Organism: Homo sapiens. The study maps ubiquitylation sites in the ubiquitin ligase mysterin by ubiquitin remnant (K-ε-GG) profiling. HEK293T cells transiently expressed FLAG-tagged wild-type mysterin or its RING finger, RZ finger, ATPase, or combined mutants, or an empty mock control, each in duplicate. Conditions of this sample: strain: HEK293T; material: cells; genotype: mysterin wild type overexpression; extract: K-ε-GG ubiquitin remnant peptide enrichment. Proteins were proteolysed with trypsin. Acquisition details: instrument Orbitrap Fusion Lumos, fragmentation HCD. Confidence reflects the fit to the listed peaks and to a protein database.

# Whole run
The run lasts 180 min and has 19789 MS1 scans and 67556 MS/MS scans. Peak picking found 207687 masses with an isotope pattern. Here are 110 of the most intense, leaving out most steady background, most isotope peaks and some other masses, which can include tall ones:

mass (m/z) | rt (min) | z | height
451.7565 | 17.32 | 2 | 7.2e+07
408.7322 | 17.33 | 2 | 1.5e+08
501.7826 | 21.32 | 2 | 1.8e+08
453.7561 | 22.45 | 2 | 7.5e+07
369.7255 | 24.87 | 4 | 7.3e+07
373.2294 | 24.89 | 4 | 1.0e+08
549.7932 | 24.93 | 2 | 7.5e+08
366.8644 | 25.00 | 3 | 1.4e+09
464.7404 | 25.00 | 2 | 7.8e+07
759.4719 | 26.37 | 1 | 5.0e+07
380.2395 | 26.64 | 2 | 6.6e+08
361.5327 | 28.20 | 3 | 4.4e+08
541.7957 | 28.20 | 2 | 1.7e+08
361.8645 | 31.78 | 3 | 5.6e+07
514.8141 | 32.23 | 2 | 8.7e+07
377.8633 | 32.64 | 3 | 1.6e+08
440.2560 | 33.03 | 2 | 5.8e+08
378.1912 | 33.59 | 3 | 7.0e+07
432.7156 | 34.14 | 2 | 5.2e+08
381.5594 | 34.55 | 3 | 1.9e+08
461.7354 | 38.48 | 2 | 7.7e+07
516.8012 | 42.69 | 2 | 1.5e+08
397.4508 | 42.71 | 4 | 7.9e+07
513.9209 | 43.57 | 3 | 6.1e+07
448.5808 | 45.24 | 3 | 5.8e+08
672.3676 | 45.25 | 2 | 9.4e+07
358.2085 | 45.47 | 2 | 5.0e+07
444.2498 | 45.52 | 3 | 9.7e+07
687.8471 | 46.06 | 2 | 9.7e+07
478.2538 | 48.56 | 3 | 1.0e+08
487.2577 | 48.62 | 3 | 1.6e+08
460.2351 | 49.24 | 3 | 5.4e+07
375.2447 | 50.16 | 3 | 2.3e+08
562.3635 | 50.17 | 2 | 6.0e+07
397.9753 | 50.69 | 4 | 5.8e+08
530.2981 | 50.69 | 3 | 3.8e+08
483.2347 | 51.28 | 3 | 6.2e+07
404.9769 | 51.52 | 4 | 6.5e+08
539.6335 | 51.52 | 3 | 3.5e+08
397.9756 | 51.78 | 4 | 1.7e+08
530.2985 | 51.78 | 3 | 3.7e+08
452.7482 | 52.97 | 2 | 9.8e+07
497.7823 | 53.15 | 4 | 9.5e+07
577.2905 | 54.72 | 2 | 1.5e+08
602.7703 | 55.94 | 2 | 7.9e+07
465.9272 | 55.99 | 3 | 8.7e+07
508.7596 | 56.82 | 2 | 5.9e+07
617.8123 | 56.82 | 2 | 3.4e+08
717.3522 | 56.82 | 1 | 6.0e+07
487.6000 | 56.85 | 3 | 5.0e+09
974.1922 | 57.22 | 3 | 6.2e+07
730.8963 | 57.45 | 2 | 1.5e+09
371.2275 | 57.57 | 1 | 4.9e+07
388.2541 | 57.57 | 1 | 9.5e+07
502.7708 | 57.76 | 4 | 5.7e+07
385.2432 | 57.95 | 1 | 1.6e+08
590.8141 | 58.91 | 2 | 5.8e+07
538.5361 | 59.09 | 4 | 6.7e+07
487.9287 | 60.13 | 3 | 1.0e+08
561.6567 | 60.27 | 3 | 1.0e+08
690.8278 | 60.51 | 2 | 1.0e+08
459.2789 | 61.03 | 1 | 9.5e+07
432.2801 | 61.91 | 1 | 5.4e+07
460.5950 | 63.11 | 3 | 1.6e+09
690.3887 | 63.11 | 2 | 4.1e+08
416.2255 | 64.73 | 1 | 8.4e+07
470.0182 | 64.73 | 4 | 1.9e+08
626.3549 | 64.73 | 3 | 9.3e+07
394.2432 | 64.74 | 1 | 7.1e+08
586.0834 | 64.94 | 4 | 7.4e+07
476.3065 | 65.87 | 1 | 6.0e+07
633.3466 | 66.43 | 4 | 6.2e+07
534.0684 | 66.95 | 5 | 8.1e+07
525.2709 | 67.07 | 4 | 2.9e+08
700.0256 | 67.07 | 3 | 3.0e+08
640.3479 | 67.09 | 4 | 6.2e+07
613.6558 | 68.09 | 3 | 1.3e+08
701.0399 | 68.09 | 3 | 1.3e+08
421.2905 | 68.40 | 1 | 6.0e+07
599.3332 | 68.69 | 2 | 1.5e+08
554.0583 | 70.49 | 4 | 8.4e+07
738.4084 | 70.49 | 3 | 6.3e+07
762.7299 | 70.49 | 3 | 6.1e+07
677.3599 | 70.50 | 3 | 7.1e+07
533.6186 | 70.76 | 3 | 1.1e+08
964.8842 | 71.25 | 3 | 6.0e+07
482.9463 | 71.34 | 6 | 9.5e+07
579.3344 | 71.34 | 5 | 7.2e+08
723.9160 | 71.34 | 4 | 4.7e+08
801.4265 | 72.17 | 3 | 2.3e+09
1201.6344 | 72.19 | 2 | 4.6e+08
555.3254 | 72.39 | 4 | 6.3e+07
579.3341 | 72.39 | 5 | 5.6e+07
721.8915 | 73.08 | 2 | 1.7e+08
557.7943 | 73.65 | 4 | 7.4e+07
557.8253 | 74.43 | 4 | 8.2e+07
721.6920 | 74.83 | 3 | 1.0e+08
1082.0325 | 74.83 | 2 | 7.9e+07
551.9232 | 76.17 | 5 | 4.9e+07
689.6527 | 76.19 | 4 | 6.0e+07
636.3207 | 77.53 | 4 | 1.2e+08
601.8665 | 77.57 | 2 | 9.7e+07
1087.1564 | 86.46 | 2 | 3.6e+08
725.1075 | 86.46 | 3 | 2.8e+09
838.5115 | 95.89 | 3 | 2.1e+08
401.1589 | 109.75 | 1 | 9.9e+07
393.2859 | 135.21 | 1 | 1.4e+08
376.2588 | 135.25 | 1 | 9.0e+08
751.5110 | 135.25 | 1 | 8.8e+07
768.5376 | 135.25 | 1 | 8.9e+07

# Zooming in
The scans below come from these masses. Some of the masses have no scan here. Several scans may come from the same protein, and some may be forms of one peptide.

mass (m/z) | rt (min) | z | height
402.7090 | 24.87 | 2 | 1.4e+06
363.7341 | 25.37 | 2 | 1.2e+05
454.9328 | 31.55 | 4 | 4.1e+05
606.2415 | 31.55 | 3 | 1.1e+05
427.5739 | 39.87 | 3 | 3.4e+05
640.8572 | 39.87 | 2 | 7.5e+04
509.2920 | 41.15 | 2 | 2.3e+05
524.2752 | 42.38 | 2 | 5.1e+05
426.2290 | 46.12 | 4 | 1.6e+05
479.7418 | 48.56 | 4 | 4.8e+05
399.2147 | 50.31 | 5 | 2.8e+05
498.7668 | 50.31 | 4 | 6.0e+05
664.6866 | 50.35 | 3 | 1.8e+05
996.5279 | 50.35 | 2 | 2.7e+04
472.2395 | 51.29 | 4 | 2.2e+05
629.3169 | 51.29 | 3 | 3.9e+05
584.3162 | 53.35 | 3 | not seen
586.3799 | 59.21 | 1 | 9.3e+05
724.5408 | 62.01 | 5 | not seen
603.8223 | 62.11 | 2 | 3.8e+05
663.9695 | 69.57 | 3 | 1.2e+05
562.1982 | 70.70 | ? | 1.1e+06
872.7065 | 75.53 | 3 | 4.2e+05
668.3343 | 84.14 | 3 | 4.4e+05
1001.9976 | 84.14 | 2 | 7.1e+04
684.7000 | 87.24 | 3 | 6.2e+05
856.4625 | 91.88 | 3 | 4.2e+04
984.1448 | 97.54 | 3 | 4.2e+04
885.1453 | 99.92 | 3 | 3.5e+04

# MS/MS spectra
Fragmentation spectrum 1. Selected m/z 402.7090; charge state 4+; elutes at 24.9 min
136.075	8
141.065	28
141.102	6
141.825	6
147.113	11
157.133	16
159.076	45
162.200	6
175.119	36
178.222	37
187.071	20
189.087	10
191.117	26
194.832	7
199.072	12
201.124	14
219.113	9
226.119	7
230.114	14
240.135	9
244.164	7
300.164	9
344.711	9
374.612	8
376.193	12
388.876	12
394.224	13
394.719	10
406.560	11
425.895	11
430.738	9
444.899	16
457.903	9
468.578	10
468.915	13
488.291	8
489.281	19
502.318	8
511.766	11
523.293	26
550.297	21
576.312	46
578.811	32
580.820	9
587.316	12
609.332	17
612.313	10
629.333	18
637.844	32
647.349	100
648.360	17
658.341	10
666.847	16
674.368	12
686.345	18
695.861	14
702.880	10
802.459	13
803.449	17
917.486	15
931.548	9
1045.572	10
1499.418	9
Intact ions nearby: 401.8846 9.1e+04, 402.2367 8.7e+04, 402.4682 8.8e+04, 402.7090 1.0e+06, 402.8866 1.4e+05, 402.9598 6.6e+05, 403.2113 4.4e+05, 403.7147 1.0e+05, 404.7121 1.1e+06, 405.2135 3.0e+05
Annotation: y1 = 175.12 | y4 = 674.37 | y5 = 802.46 | y6 = 917.49 | y7 = 1045.57 | y7^2+ = 523.29 | y8^2+ = 587.32 | y9^2+ = 637.84 | b2 = 219.11 | y8-NH3^2+ = 578.81 | y9-NH3^2+ = 629.33 | y10-H2O^2+ = 686.35 | a2 = 191.12
Proposed sequence: FADTQKDKEQK[GG]R 85% / FADTQK[GG]DKEQKR 10% / FADTQKDK[GG]EQKR 5%
The fragments leave the site open.

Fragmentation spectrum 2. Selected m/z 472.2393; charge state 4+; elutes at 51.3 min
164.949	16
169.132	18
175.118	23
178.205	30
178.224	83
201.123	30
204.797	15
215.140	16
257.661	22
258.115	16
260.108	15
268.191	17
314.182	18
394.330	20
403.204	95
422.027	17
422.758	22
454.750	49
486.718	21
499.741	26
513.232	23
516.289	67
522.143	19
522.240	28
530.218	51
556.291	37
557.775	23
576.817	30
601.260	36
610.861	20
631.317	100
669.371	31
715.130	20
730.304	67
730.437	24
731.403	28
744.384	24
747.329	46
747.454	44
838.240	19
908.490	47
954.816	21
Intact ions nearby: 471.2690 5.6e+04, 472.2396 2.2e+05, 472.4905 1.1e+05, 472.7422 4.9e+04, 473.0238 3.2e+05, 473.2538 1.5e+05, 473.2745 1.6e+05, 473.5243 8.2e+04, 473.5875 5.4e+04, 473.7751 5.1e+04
Annotation: y1 = 175.12 | y3 = 403.20 | y4 = 516.29 | y5 = 631.32 | b4 = 530.22 | b5 = 601.26 | b6 = 730.30 | b7^2+ = 486.72 | b8^2+ = 522.24 | b8-H2O^2+ = 513.23
Proposed sequence: REEDAEK[GG]AVIDLNNR 99%

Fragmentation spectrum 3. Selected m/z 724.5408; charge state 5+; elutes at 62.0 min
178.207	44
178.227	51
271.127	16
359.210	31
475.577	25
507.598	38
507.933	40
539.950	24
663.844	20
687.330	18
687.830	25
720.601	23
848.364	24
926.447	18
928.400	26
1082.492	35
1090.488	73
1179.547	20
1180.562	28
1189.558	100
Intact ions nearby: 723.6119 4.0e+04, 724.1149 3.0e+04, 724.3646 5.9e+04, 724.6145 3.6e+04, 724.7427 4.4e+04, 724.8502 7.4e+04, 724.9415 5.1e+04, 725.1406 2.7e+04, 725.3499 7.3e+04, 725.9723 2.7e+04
Annotation: none made
Proposed sequence: unidentified

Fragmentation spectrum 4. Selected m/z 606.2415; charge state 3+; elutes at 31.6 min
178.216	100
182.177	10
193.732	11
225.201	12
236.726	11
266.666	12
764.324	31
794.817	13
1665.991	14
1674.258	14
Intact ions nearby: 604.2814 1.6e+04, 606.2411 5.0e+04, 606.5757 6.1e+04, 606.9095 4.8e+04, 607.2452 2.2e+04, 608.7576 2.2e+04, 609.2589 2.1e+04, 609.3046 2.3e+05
Annotation: y11^2+ = 764.32
Proposed sequence: C[Carbamidomethyl]EDC[Carbamidomethyl]GMNVHHK[GG]C[Carbamidomethyl]R 60%

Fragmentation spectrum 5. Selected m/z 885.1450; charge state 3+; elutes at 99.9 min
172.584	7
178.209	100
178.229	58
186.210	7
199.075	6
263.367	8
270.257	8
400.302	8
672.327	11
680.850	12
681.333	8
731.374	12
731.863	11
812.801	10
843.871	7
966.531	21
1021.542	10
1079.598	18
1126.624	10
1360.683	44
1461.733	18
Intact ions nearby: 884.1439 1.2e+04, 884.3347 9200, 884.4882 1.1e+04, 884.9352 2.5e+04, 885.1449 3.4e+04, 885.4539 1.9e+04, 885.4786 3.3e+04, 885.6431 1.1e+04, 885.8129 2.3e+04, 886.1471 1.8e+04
Annotation: y9 = 1021.54 | y12 = 1360.68 | y12^2+ = 680.85 | y13 = 1461.73 | y13^2+ = 731.37 | b8 = 966.53 | b9 = 1079.60 | y12-NH3^2+ = 672.33
Proposed sequence: EK[GG]VVPLADIITPNQFEAELLSGR 60%

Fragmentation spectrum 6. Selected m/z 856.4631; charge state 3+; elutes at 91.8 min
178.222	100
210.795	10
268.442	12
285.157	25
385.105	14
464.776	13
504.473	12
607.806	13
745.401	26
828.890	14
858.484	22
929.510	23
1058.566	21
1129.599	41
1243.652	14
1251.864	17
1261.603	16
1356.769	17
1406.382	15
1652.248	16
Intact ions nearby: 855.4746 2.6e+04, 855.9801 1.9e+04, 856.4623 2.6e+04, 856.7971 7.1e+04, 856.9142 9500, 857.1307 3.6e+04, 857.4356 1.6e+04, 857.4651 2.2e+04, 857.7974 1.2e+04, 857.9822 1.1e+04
Annotation: y6 = 745.40 | y7 = 858.48 | y8 = 929.51 | y9 = 1058.57 | y10 = 1129.60 | b3 = 285.16
Proposed sequence: VANLC[Carbamidomethyl]GINQK[GG]LLAEALNQVTQR 90%

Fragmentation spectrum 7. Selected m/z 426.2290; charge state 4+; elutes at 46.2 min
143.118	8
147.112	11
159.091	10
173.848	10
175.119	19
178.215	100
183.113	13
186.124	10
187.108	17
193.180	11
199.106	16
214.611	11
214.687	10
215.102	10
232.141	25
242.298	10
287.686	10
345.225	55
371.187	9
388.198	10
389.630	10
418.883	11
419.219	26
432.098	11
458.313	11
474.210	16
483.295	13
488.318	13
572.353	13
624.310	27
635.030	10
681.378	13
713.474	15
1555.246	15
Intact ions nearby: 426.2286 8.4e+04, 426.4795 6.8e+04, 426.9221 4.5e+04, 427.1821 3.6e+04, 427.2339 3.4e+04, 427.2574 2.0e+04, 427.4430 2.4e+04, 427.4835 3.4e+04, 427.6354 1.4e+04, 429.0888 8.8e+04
Annotation: y1 = 175.12 | y2 = 232.14 | y3 = 345.23 | y4 = 458.31 | y6 = 572.35 | b6-H2O^2+ = 371.19 | imm W = 159.09
Proposed sequence: QVHAHWEK[GG]GGLLGR 90%

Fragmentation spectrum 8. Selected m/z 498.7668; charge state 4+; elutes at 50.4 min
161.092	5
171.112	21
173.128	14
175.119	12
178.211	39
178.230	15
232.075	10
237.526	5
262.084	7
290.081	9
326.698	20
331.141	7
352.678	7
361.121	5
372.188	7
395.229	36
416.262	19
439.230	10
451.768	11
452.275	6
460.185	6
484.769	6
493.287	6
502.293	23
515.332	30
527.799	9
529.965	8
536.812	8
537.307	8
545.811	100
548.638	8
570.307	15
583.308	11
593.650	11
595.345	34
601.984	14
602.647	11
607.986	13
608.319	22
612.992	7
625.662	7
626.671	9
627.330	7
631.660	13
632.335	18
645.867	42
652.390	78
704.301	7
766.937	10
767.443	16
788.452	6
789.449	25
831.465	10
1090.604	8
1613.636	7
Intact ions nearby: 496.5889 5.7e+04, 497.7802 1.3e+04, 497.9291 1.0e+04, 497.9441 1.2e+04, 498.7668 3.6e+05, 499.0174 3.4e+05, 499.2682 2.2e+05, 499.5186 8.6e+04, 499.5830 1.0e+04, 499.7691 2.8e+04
Annotation: y1 = 175.12 | y3 = 416.26 | y4 = 515.33 | y5 = 652.39 | y5^2+ = 326.70 | y6 = 789.45 | y6^2+ = 395.23 | y7^2+ = 451.77 | y8^2+ = 502.29 | y9 = 1090.60 | y9^2+ = 545.81 | y10^2+ = 595.35 | y11^2+ = 645.87 | y12^2+ = 766.94 | y13^2+ = 831.47 | y14^3+ = 607.99 | y15^3+ = 631.66 | b2 = 171.11 | b3 = 331.14 | b4 = 460.19 | y8-H2O^2+ = 493.29 | y9-H2O^2+ = 536.81 | int. AC[Carbamidomethyl] = 232.08 | int. C[Carbamidomethyl]E-CO = 262.08 | int. C[Carbamidomethyl]E = 290.08 | int. AC[Carbamidomethyl]E = 361.12 | int. EK[GG] = 372.19 | int. STLH = 439.23 | y14^3+ iso1 = 608.32 | y12^2+ iso1 = 767.44
Proposed sequence: VAC[Carbamidomethyl]EK[GG]TVSTLHHVLQR 99%

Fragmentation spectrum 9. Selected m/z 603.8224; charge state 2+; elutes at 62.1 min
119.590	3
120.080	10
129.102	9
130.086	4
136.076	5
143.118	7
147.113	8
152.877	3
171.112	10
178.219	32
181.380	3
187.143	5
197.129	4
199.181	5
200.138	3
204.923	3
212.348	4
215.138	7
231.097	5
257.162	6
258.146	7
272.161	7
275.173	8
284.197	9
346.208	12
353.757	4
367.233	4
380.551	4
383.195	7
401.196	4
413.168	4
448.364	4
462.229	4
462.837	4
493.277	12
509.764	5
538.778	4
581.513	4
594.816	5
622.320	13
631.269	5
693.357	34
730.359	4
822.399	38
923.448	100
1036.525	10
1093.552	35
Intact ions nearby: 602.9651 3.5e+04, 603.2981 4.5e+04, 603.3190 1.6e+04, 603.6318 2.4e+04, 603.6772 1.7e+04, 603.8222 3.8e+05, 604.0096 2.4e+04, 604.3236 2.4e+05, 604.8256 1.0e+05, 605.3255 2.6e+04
Annotation: y1 = 147.11 | y9 = 923.45 | y9^2+ = 462.23 | y10 = 1036.53 | y11 = 1093.55 | b2 = 171.11 | b3 = 284.20 | y1-H2O = 129.10 | y1-NH3 = 130.09 | y10-H2O^2+ = 509.76 | a2 = 143.12 | parent-H2O^2+ = 594.82 | imm F = 120.08
Proposed sequence: IGIFESPTGTGK 90%

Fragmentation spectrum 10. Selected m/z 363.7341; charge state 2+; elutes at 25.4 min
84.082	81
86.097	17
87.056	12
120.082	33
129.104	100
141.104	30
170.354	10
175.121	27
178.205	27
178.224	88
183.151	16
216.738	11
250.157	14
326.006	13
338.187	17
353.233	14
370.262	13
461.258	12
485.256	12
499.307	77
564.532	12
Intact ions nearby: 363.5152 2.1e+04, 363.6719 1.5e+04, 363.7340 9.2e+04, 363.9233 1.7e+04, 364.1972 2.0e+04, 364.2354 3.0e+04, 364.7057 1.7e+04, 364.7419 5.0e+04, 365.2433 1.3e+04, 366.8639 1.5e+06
Annotation: none made
Proposed sequence: no peptide assigned

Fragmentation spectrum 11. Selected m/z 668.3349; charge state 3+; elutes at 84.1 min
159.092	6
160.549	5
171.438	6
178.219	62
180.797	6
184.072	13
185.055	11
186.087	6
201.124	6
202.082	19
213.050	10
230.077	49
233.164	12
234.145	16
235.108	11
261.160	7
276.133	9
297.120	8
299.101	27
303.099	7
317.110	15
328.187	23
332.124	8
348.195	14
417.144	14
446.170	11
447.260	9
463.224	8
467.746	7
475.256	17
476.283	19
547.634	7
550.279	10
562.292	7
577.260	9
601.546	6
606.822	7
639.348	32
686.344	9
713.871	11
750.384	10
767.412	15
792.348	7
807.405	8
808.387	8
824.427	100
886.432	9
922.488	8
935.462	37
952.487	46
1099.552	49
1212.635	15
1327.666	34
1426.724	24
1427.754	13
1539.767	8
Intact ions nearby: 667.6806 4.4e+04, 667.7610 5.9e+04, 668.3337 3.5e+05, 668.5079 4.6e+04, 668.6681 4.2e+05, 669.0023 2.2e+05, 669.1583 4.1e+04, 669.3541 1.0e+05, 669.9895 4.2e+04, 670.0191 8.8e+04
Annotation: y2 = 234.15 | y3 = 476.28 | y4 = 639.35 | y5 = 767.41 | y6 = 824.43 | y7 = 952.49 | y8 = 1099.55 | y8^2+ = 550.28 | y9 = 1212.64 | y9^2+ = 606.82 | y10 = 1327.67 | y11 = 1426.72 | y11^2+ = 713.87 | b2 = 230.08 | b3 = 317.11 | b5 = 577.26 | y5-NH3 = 750.38 | y6-NH3 = 807.41 | y7-NH3 = 935.46 | y7-H2O^2+ = 467.75 | b2-NH3 = 213.05 | b3-H2O = 299.10 | b4-H2O = 446.17 | b8-H2O = 886.43 | a2 = 202.08 | int. QG = 186.09 | int. FI-CO = 233.16 | int. SF = 235.11 | int. FI = 261.16 | int. FQ = 276.13 | int. IVD = 328.19 | int. SFIV = 447.26 | int. FIVD = 475.26
Proposed sequence: NDSFIVDLFQGQYK[GG]SK 99%

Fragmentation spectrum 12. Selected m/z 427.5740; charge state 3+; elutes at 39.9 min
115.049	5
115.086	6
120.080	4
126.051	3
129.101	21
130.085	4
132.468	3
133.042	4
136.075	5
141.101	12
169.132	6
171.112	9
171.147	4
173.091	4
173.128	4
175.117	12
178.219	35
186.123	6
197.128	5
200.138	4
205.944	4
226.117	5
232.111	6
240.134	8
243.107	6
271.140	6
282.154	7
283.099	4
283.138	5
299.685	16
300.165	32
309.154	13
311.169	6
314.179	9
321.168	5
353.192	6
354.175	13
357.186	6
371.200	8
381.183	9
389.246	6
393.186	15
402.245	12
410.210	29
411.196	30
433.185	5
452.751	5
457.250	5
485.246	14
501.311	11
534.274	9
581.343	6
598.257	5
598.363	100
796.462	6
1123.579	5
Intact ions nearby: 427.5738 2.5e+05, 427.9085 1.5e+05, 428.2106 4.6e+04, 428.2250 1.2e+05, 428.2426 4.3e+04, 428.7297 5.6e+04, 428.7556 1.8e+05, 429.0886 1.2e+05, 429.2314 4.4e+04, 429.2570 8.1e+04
Annotation: y1 = 175.12 | y3 = 402.25 | y4 = 501.31 | y5 = 598.36 | y5^2+ = 299.69 | y7 = 796.46 | b2 = 357.19 | b3 = 485.25 | b4-NH3^2+ = 283.14 | a3 = 457.25 | int. PVN = 311.17
Proposed sequence: NK[GG]QPTPVNIR 99%

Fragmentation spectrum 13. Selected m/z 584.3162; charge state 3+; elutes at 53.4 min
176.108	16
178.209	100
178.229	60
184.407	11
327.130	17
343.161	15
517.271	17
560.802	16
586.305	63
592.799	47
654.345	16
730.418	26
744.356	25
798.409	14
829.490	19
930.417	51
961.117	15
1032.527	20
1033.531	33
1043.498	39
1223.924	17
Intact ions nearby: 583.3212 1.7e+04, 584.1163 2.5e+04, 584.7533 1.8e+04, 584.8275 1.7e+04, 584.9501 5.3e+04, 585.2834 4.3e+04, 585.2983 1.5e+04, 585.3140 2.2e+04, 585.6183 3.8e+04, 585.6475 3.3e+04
Annotation: none made
Proposed sequence: unknown

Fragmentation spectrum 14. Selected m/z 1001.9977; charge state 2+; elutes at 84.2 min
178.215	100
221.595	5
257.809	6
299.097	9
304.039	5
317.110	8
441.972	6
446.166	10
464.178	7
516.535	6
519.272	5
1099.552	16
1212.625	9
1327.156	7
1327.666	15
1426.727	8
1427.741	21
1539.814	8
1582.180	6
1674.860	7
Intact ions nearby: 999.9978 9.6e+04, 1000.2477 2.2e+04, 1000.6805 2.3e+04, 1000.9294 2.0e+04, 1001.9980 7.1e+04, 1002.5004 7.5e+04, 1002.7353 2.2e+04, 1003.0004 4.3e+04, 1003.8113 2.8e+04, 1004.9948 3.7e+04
Same neutral mass as scan 11, in a different charge state and at about the same time. The peaks in common include scan 11's b3, y8, y9, y10 and y11.
Annotation: y8 = 1099.55 | y9 = 1212.63 | y10 = 1327.67 | y11 = 1426.73 | y12 = 1539.81 | b3 = 317.11 | b4 = 464.18 | b3-H2O = 299.10 | b4-H2O = 446.17
Proposed sequence: NDSFIVDLFQGQYK[GG]SK 90%

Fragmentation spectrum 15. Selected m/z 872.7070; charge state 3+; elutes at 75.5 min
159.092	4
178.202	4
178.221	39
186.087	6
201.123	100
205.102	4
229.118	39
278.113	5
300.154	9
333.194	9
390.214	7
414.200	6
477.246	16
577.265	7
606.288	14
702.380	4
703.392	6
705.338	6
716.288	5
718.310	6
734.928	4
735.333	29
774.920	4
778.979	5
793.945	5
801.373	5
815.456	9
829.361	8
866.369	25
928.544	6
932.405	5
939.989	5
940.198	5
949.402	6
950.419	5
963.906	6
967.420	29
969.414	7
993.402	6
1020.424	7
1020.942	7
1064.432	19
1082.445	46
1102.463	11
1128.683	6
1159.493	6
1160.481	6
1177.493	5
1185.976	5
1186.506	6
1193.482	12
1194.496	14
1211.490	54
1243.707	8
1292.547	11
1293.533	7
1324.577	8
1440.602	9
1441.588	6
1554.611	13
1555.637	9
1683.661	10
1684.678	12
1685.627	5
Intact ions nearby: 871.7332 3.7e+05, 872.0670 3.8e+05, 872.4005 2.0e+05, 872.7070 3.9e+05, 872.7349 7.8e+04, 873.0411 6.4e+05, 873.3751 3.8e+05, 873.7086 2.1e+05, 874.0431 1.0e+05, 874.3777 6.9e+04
Annotation: y2 = 333.19 | y3 = 390.21 | y4 = 477.25 | y5 = 606.29 | y6 = 735.33 | y7 = 866.37 | y8 = 967.42 | y9 = 1082.45 | y10 = 1211.49 | y11 = 1324.58 | y13 = 1554.61 | y14 = 1683.66 | y16^2+ = 1020.42 | y19^2+ = 1194.50 | b2 = 229.12 | b3 = 300.15 | b4 = 414.20 | b5 = 577.27 | b9 = 1177.49 | b10 = 1292.55 | y6-NH3 = 718.31 | y8-H2O = 949.40 | y9-H2O = 1064.43 | y10-H2O = 1193.48 | y19-NH3^2+ = 1185.98 | b9-H2O = 1159.49 | b9-NH3 = 1160.48 | b15-H2O^2+ = 932.41 | a2 = 201.12 | int. AN = 186.09 | int. NY = 278.11 | imm W = 159.09 | y14 iso1 = 1684.68
Proposed sequence: DIANYNK[GG]EDDIEDTMEESGWK 99%

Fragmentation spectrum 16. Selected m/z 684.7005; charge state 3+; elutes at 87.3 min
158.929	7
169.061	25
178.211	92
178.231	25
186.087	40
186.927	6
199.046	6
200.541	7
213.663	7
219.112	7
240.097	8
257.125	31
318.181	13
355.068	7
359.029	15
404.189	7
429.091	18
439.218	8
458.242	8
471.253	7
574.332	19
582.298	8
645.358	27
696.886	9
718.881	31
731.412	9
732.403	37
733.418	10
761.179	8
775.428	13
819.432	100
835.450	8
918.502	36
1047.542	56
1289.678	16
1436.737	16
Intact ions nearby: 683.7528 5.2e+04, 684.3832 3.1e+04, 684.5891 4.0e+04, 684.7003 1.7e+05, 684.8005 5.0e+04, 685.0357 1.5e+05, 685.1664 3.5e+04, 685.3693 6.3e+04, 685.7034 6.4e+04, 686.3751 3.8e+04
Annotation: y5 = 574.33 | y6 = 645.36 | y7 = 732.40 | y8 = 819.43 | y9 = 918.50 | y10 = 1047.54 | y11 = 1289.68 | y12 = 1436.74 | y12^2+ = 718.88 | y13^2+ = 775.43 | b2 = 186.09 | b3 = 257.13 | b4 = 404.19 | b2-NH3 = 169.06 | b3-NH3 = 240.10 | int. AF = 219.11 | int. AFV = 318.18 | int. K[GG]EV = 471.25
Proposed sequence: GQAFVIFK[GG]EVSSATNALR 99%

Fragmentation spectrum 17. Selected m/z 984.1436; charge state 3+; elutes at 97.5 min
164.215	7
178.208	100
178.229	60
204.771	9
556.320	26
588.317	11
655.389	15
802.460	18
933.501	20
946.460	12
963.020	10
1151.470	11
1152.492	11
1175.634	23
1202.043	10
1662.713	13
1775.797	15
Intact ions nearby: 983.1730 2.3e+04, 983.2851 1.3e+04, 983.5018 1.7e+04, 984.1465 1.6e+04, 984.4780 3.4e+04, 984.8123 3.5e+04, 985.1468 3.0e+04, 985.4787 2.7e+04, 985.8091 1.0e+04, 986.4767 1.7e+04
Annotation: y5 = 556.32 | y6 = 655.39 | y7 = 802.46 | y8 = 933.50 | y9 = 1175.63 | y9^2+ = 588.32 | b10 = 1151.47 | b15 = 1662.71 | b16 = 1775.80
Proposed sequence: [Acetyl]-MNGTLDHPDQPDLDAIK[GG]MFVGQVPR 90%

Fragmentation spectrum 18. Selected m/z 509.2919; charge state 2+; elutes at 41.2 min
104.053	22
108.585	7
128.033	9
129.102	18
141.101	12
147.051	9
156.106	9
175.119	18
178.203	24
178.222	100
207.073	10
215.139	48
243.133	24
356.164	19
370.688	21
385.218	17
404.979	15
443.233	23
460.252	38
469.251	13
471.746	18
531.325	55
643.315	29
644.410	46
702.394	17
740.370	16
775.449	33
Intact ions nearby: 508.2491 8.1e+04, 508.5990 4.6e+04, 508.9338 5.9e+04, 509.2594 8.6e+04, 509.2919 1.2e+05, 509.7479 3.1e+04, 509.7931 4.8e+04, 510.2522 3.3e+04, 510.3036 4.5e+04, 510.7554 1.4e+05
Annotation: y4 = 531.33 | y5 = 644.41 | y6 = 775.45 | b2 = 243.13 | y1-H2O = 129.10 | b3-H2O = 356.16 | b4-H2O = 469.25 | a2 = 215.14 | int. AAK[GG] = 385.22 | imm M = 104.05
Proposed sequence: EIMLAAK[GG]K 85%

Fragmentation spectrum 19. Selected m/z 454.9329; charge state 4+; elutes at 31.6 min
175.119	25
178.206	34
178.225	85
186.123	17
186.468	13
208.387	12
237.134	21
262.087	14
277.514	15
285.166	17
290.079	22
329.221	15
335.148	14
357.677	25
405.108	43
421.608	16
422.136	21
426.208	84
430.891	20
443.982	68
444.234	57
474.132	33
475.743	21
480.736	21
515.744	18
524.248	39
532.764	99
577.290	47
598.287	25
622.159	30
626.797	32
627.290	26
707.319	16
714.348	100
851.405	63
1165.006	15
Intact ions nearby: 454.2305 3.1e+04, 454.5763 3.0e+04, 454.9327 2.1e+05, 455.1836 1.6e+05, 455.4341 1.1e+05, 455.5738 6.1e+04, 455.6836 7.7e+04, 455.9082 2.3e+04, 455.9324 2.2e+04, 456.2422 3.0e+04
Annotation: y1 = 175.12 | y2 = 335.15 | y3 = 577.29 | y4 = 714.35 | y4^2+ = 357.68 | y5 = 851.41 | y5^2+ = 426.21 | y6^2+ = 475.74 | y7^2+ = 532.76 | y8^2+ = 598.29 | y9^2+ = 626.80 | b2 = 290.08 | b3 = 405.11 | b5 = 622.16 | y7-NH3^2+ = 524.25 | a2 = 262.09 | int. VH = 237.13
Proposed sequence: C[Carbamidomethyl]EDC[Carbamidomethyl]GMNVHHK[GG]C[Carbamidomethyl]R 99%

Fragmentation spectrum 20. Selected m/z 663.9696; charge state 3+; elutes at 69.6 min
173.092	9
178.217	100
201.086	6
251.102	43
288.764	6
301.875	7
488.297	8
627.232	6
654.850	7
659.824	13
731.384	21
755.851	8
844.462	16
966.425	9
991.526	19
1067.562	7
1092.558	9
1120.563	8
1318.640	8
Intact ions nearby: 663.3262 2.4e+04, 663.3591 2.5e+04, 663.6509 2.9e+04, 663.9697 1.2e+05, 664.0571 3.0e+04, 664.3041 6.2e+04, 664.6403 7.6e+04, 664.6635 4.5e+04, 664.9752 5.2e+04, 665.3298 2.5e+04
Annotation: y3 = 488.30 | y5 = 731.38 | y6 = 844.46 | y7 = 991.53 | y8 = 1120.56 | b5 = 627.23 | a2 = 251.10
Proposed sequence: DYSNFDQEFLNEK[GG]AR 90%

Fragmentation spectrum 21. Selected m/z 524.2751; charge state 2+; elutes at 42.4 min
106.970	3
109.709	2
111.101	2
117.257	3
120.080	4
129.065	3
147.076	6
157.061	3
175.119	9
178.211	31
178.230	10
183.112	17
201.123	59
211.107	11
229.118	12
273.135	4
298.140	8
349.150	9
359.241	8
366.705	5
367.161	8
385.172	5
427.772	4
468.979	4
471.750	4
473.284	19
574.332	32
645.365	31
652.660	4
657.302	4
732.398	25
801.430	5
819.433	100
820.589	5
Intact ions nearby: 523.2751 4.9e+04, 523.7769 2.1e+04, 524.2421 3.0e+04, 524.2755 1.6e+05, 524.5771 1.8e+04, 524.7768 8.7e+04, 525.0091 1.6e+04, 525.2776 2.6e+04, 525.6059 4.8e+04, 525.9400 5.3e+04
Relative to scan 16, this peptide measures about 1004.54 Da lighter. Recurring here: scan 16's y5, y6, y7 and y8.
Annotation: y1 = 175.12 | y3 = 359.24 | y4 = 473.28 | y5 = 574.33 | y6 = 645.37 | y7 = 732.40 | y7^2+ = 366.71 | y8 = 819.43 | b2 = 229.12 | y8-H2O = 801.43 | b2-H2O = 211.11 | b3-H2O = 298.14 | b4-H2O = 385.17 | a2 = 201.12
Proposed sequence: EVSSATNALR 99%

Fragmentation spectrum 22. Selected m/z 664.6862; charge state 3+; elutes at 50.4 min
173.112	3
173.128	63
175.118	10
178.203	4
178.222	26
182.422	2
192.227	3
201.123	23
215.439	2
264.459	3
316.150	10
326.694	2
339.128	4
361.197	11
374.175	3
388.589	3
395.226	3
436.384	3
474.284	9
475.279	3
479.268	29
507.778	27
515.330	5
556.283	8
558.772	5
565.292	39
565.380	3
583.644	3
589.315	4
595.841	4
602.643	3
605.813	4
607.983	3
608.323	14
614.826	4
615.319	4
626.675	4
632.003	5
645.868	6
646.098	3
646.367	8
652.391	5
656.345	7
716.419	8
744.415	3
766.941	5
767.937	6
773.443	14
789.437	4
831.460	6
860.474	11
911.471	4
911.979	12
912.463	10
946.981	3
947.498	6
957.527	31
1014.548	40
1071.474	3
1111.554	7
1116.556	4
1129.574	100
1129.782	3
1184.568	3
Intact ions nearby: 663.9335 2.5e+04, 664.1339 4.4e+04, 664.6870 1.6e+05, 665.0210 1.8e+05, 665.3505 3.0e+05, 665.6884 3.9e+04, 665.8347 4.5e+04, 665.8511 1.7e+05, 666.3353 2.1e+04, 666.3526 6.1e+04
The same neutral mass as scan 8, in a different charge state and at about the same time. The peaks in common include that scan's y5, y5^2+, y6, y6^2+, y11^2+, y12^2+, y13^2+ and y14^3+.
Annotation: y1 = 175.12 | y4 = 515.33 | y5 = 652.39 | y5^2+ = 326.69 | y6 = 789.44 | y6^2+ = 395.23 | y11^2+ = 645.87 | y12^2+ = 766.94 | y13^2+ = 831.46 | y14^2+ = 911.47 | y14^3+ = 607.98 | y15^2+ = 946.98 | y11^2+ iso1 = 646.37
Proposed sequence: VAC[Carbamidomethyl]EK[GG]TVSTLHHVLQR 90%

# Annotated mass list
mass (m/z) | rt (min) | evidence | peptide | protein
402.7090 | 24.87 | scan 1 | FADTQKDKEQK[GG]R (site uncertain) | CELF1
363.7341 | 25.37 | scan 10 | unknown | -
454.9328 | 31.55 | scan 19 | C[Carbamidomethyl]EDC[Carbamidomethyl]GMNVHHK[GG]C[Carbamidomethyl]R | PRKCD
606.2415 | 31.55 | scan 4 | C[Carbamidomethyl]EDC[Carbamidomethyl]GMNVHHK[GG]C[Carbamidomethyl]R (uncertain) | PRKCD, if the peptide is right
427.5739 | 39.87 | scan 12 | NK[GG]QPTPVNIR | CHTOP
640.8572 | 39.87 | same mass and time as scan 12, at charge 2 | NK[GG]QPTPVNIR | CHTOP
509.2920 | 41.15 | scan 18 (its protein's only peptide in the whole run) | EIMLAAK[GG]K | COX5B (rests on one peptide)
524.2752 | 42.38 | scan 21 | EVSSATNALR | SNRPA
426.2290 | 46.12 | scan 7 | QVHAHWEK[GG]GGLLGR | DDX11 (or a close relative)
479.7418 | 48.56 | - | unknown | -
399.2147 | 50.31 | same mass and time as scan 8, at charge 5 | VAC[Carbamidomethyl]EK[GG]TVSTLHHVLQR | PDXK
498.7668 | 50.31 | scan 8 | VAC[Carbamidomethyl]EK[GG]TVSTLHHVLQR | PDXK
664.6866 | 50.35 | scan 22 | VAC[Carbamidomethyl]EK[GG]TVSTLHHVLQR | PDXK
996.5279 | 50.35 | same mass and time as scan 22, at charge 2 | VAC[Carbamidomethyl]EK[GG]TVSTLHHVLQR | PDXK
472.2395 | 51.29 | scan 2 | REEDAEK[GG]AVIDLNNR | U2AF1
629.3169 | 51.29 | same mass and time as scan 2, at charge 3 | REEDAEK[GG]AVIDLNNR | U2AF1
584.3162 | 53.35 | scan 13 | unknown | -
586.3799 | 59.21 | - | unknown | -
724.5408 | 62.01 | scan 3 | unknown | -
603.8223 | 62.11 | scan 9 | IGIFESPTGTGK | DDX11 (or a close relative)
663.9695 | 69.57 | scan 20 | DYSNFDQEFLNEK[GG]AR | PRKCD
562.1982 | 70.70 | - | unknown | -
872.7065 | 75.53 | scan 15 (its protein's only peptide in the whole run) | DIANYNK[GG]EDDIEDTMEESGWK | TM9SF4 (rests on one peptide)
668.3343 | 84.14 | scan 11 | NDSFIVDLFQGQYK[GG]SK | USP19
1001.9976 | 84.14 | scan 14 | NDSFIVDLFQGQYK[GG]SK | USP19
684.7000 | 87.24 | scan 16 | GQAFVIFK[GG]EVSSATNALR | SNRPA
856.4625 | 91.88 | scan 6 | VANLC[Carbamidomethyl]GINQK[GG]LLAEALNQVTQR | PRKCD
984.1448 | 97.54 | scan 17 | [Acetyl]-MNGTLDHPDQPDLDAIK[GG]MFVGQVPR | CELF1
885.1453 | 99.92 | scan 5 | EK[GG]VVPLADIITPNQFEAELLSGR (uncertain) | PDXK, if the peptide is right

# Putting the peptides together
- Scans 1 and 17: 2 peptides of CUGBP Elav-like family member 1 (CELF1, Q92879). These scans cover residues 1-25 and 185-196 of its 486 residues.
- Scans 6, 19 and 20: 3 peptides of Protein kinase C delta type (PRKCD, Q05655). These scans cover residues 261-273, 276-297 and 629-643 of its 676 residues. Scan 4 may belong here too.
- Scans 7 and 9: 2 peptides of ATP-dependent DNA helicase DDX11 (DDX11, Q96FC9). These scans cover residues 39-50 and 715-728 of its 970 residues. Each could also come from a close relative.
- Scans 16 and 21: 2 peptides of U1 small nuclear ribonucleoprotein A (SNRPA, P09012). These scans cover residues 53-70 of its 282 residues.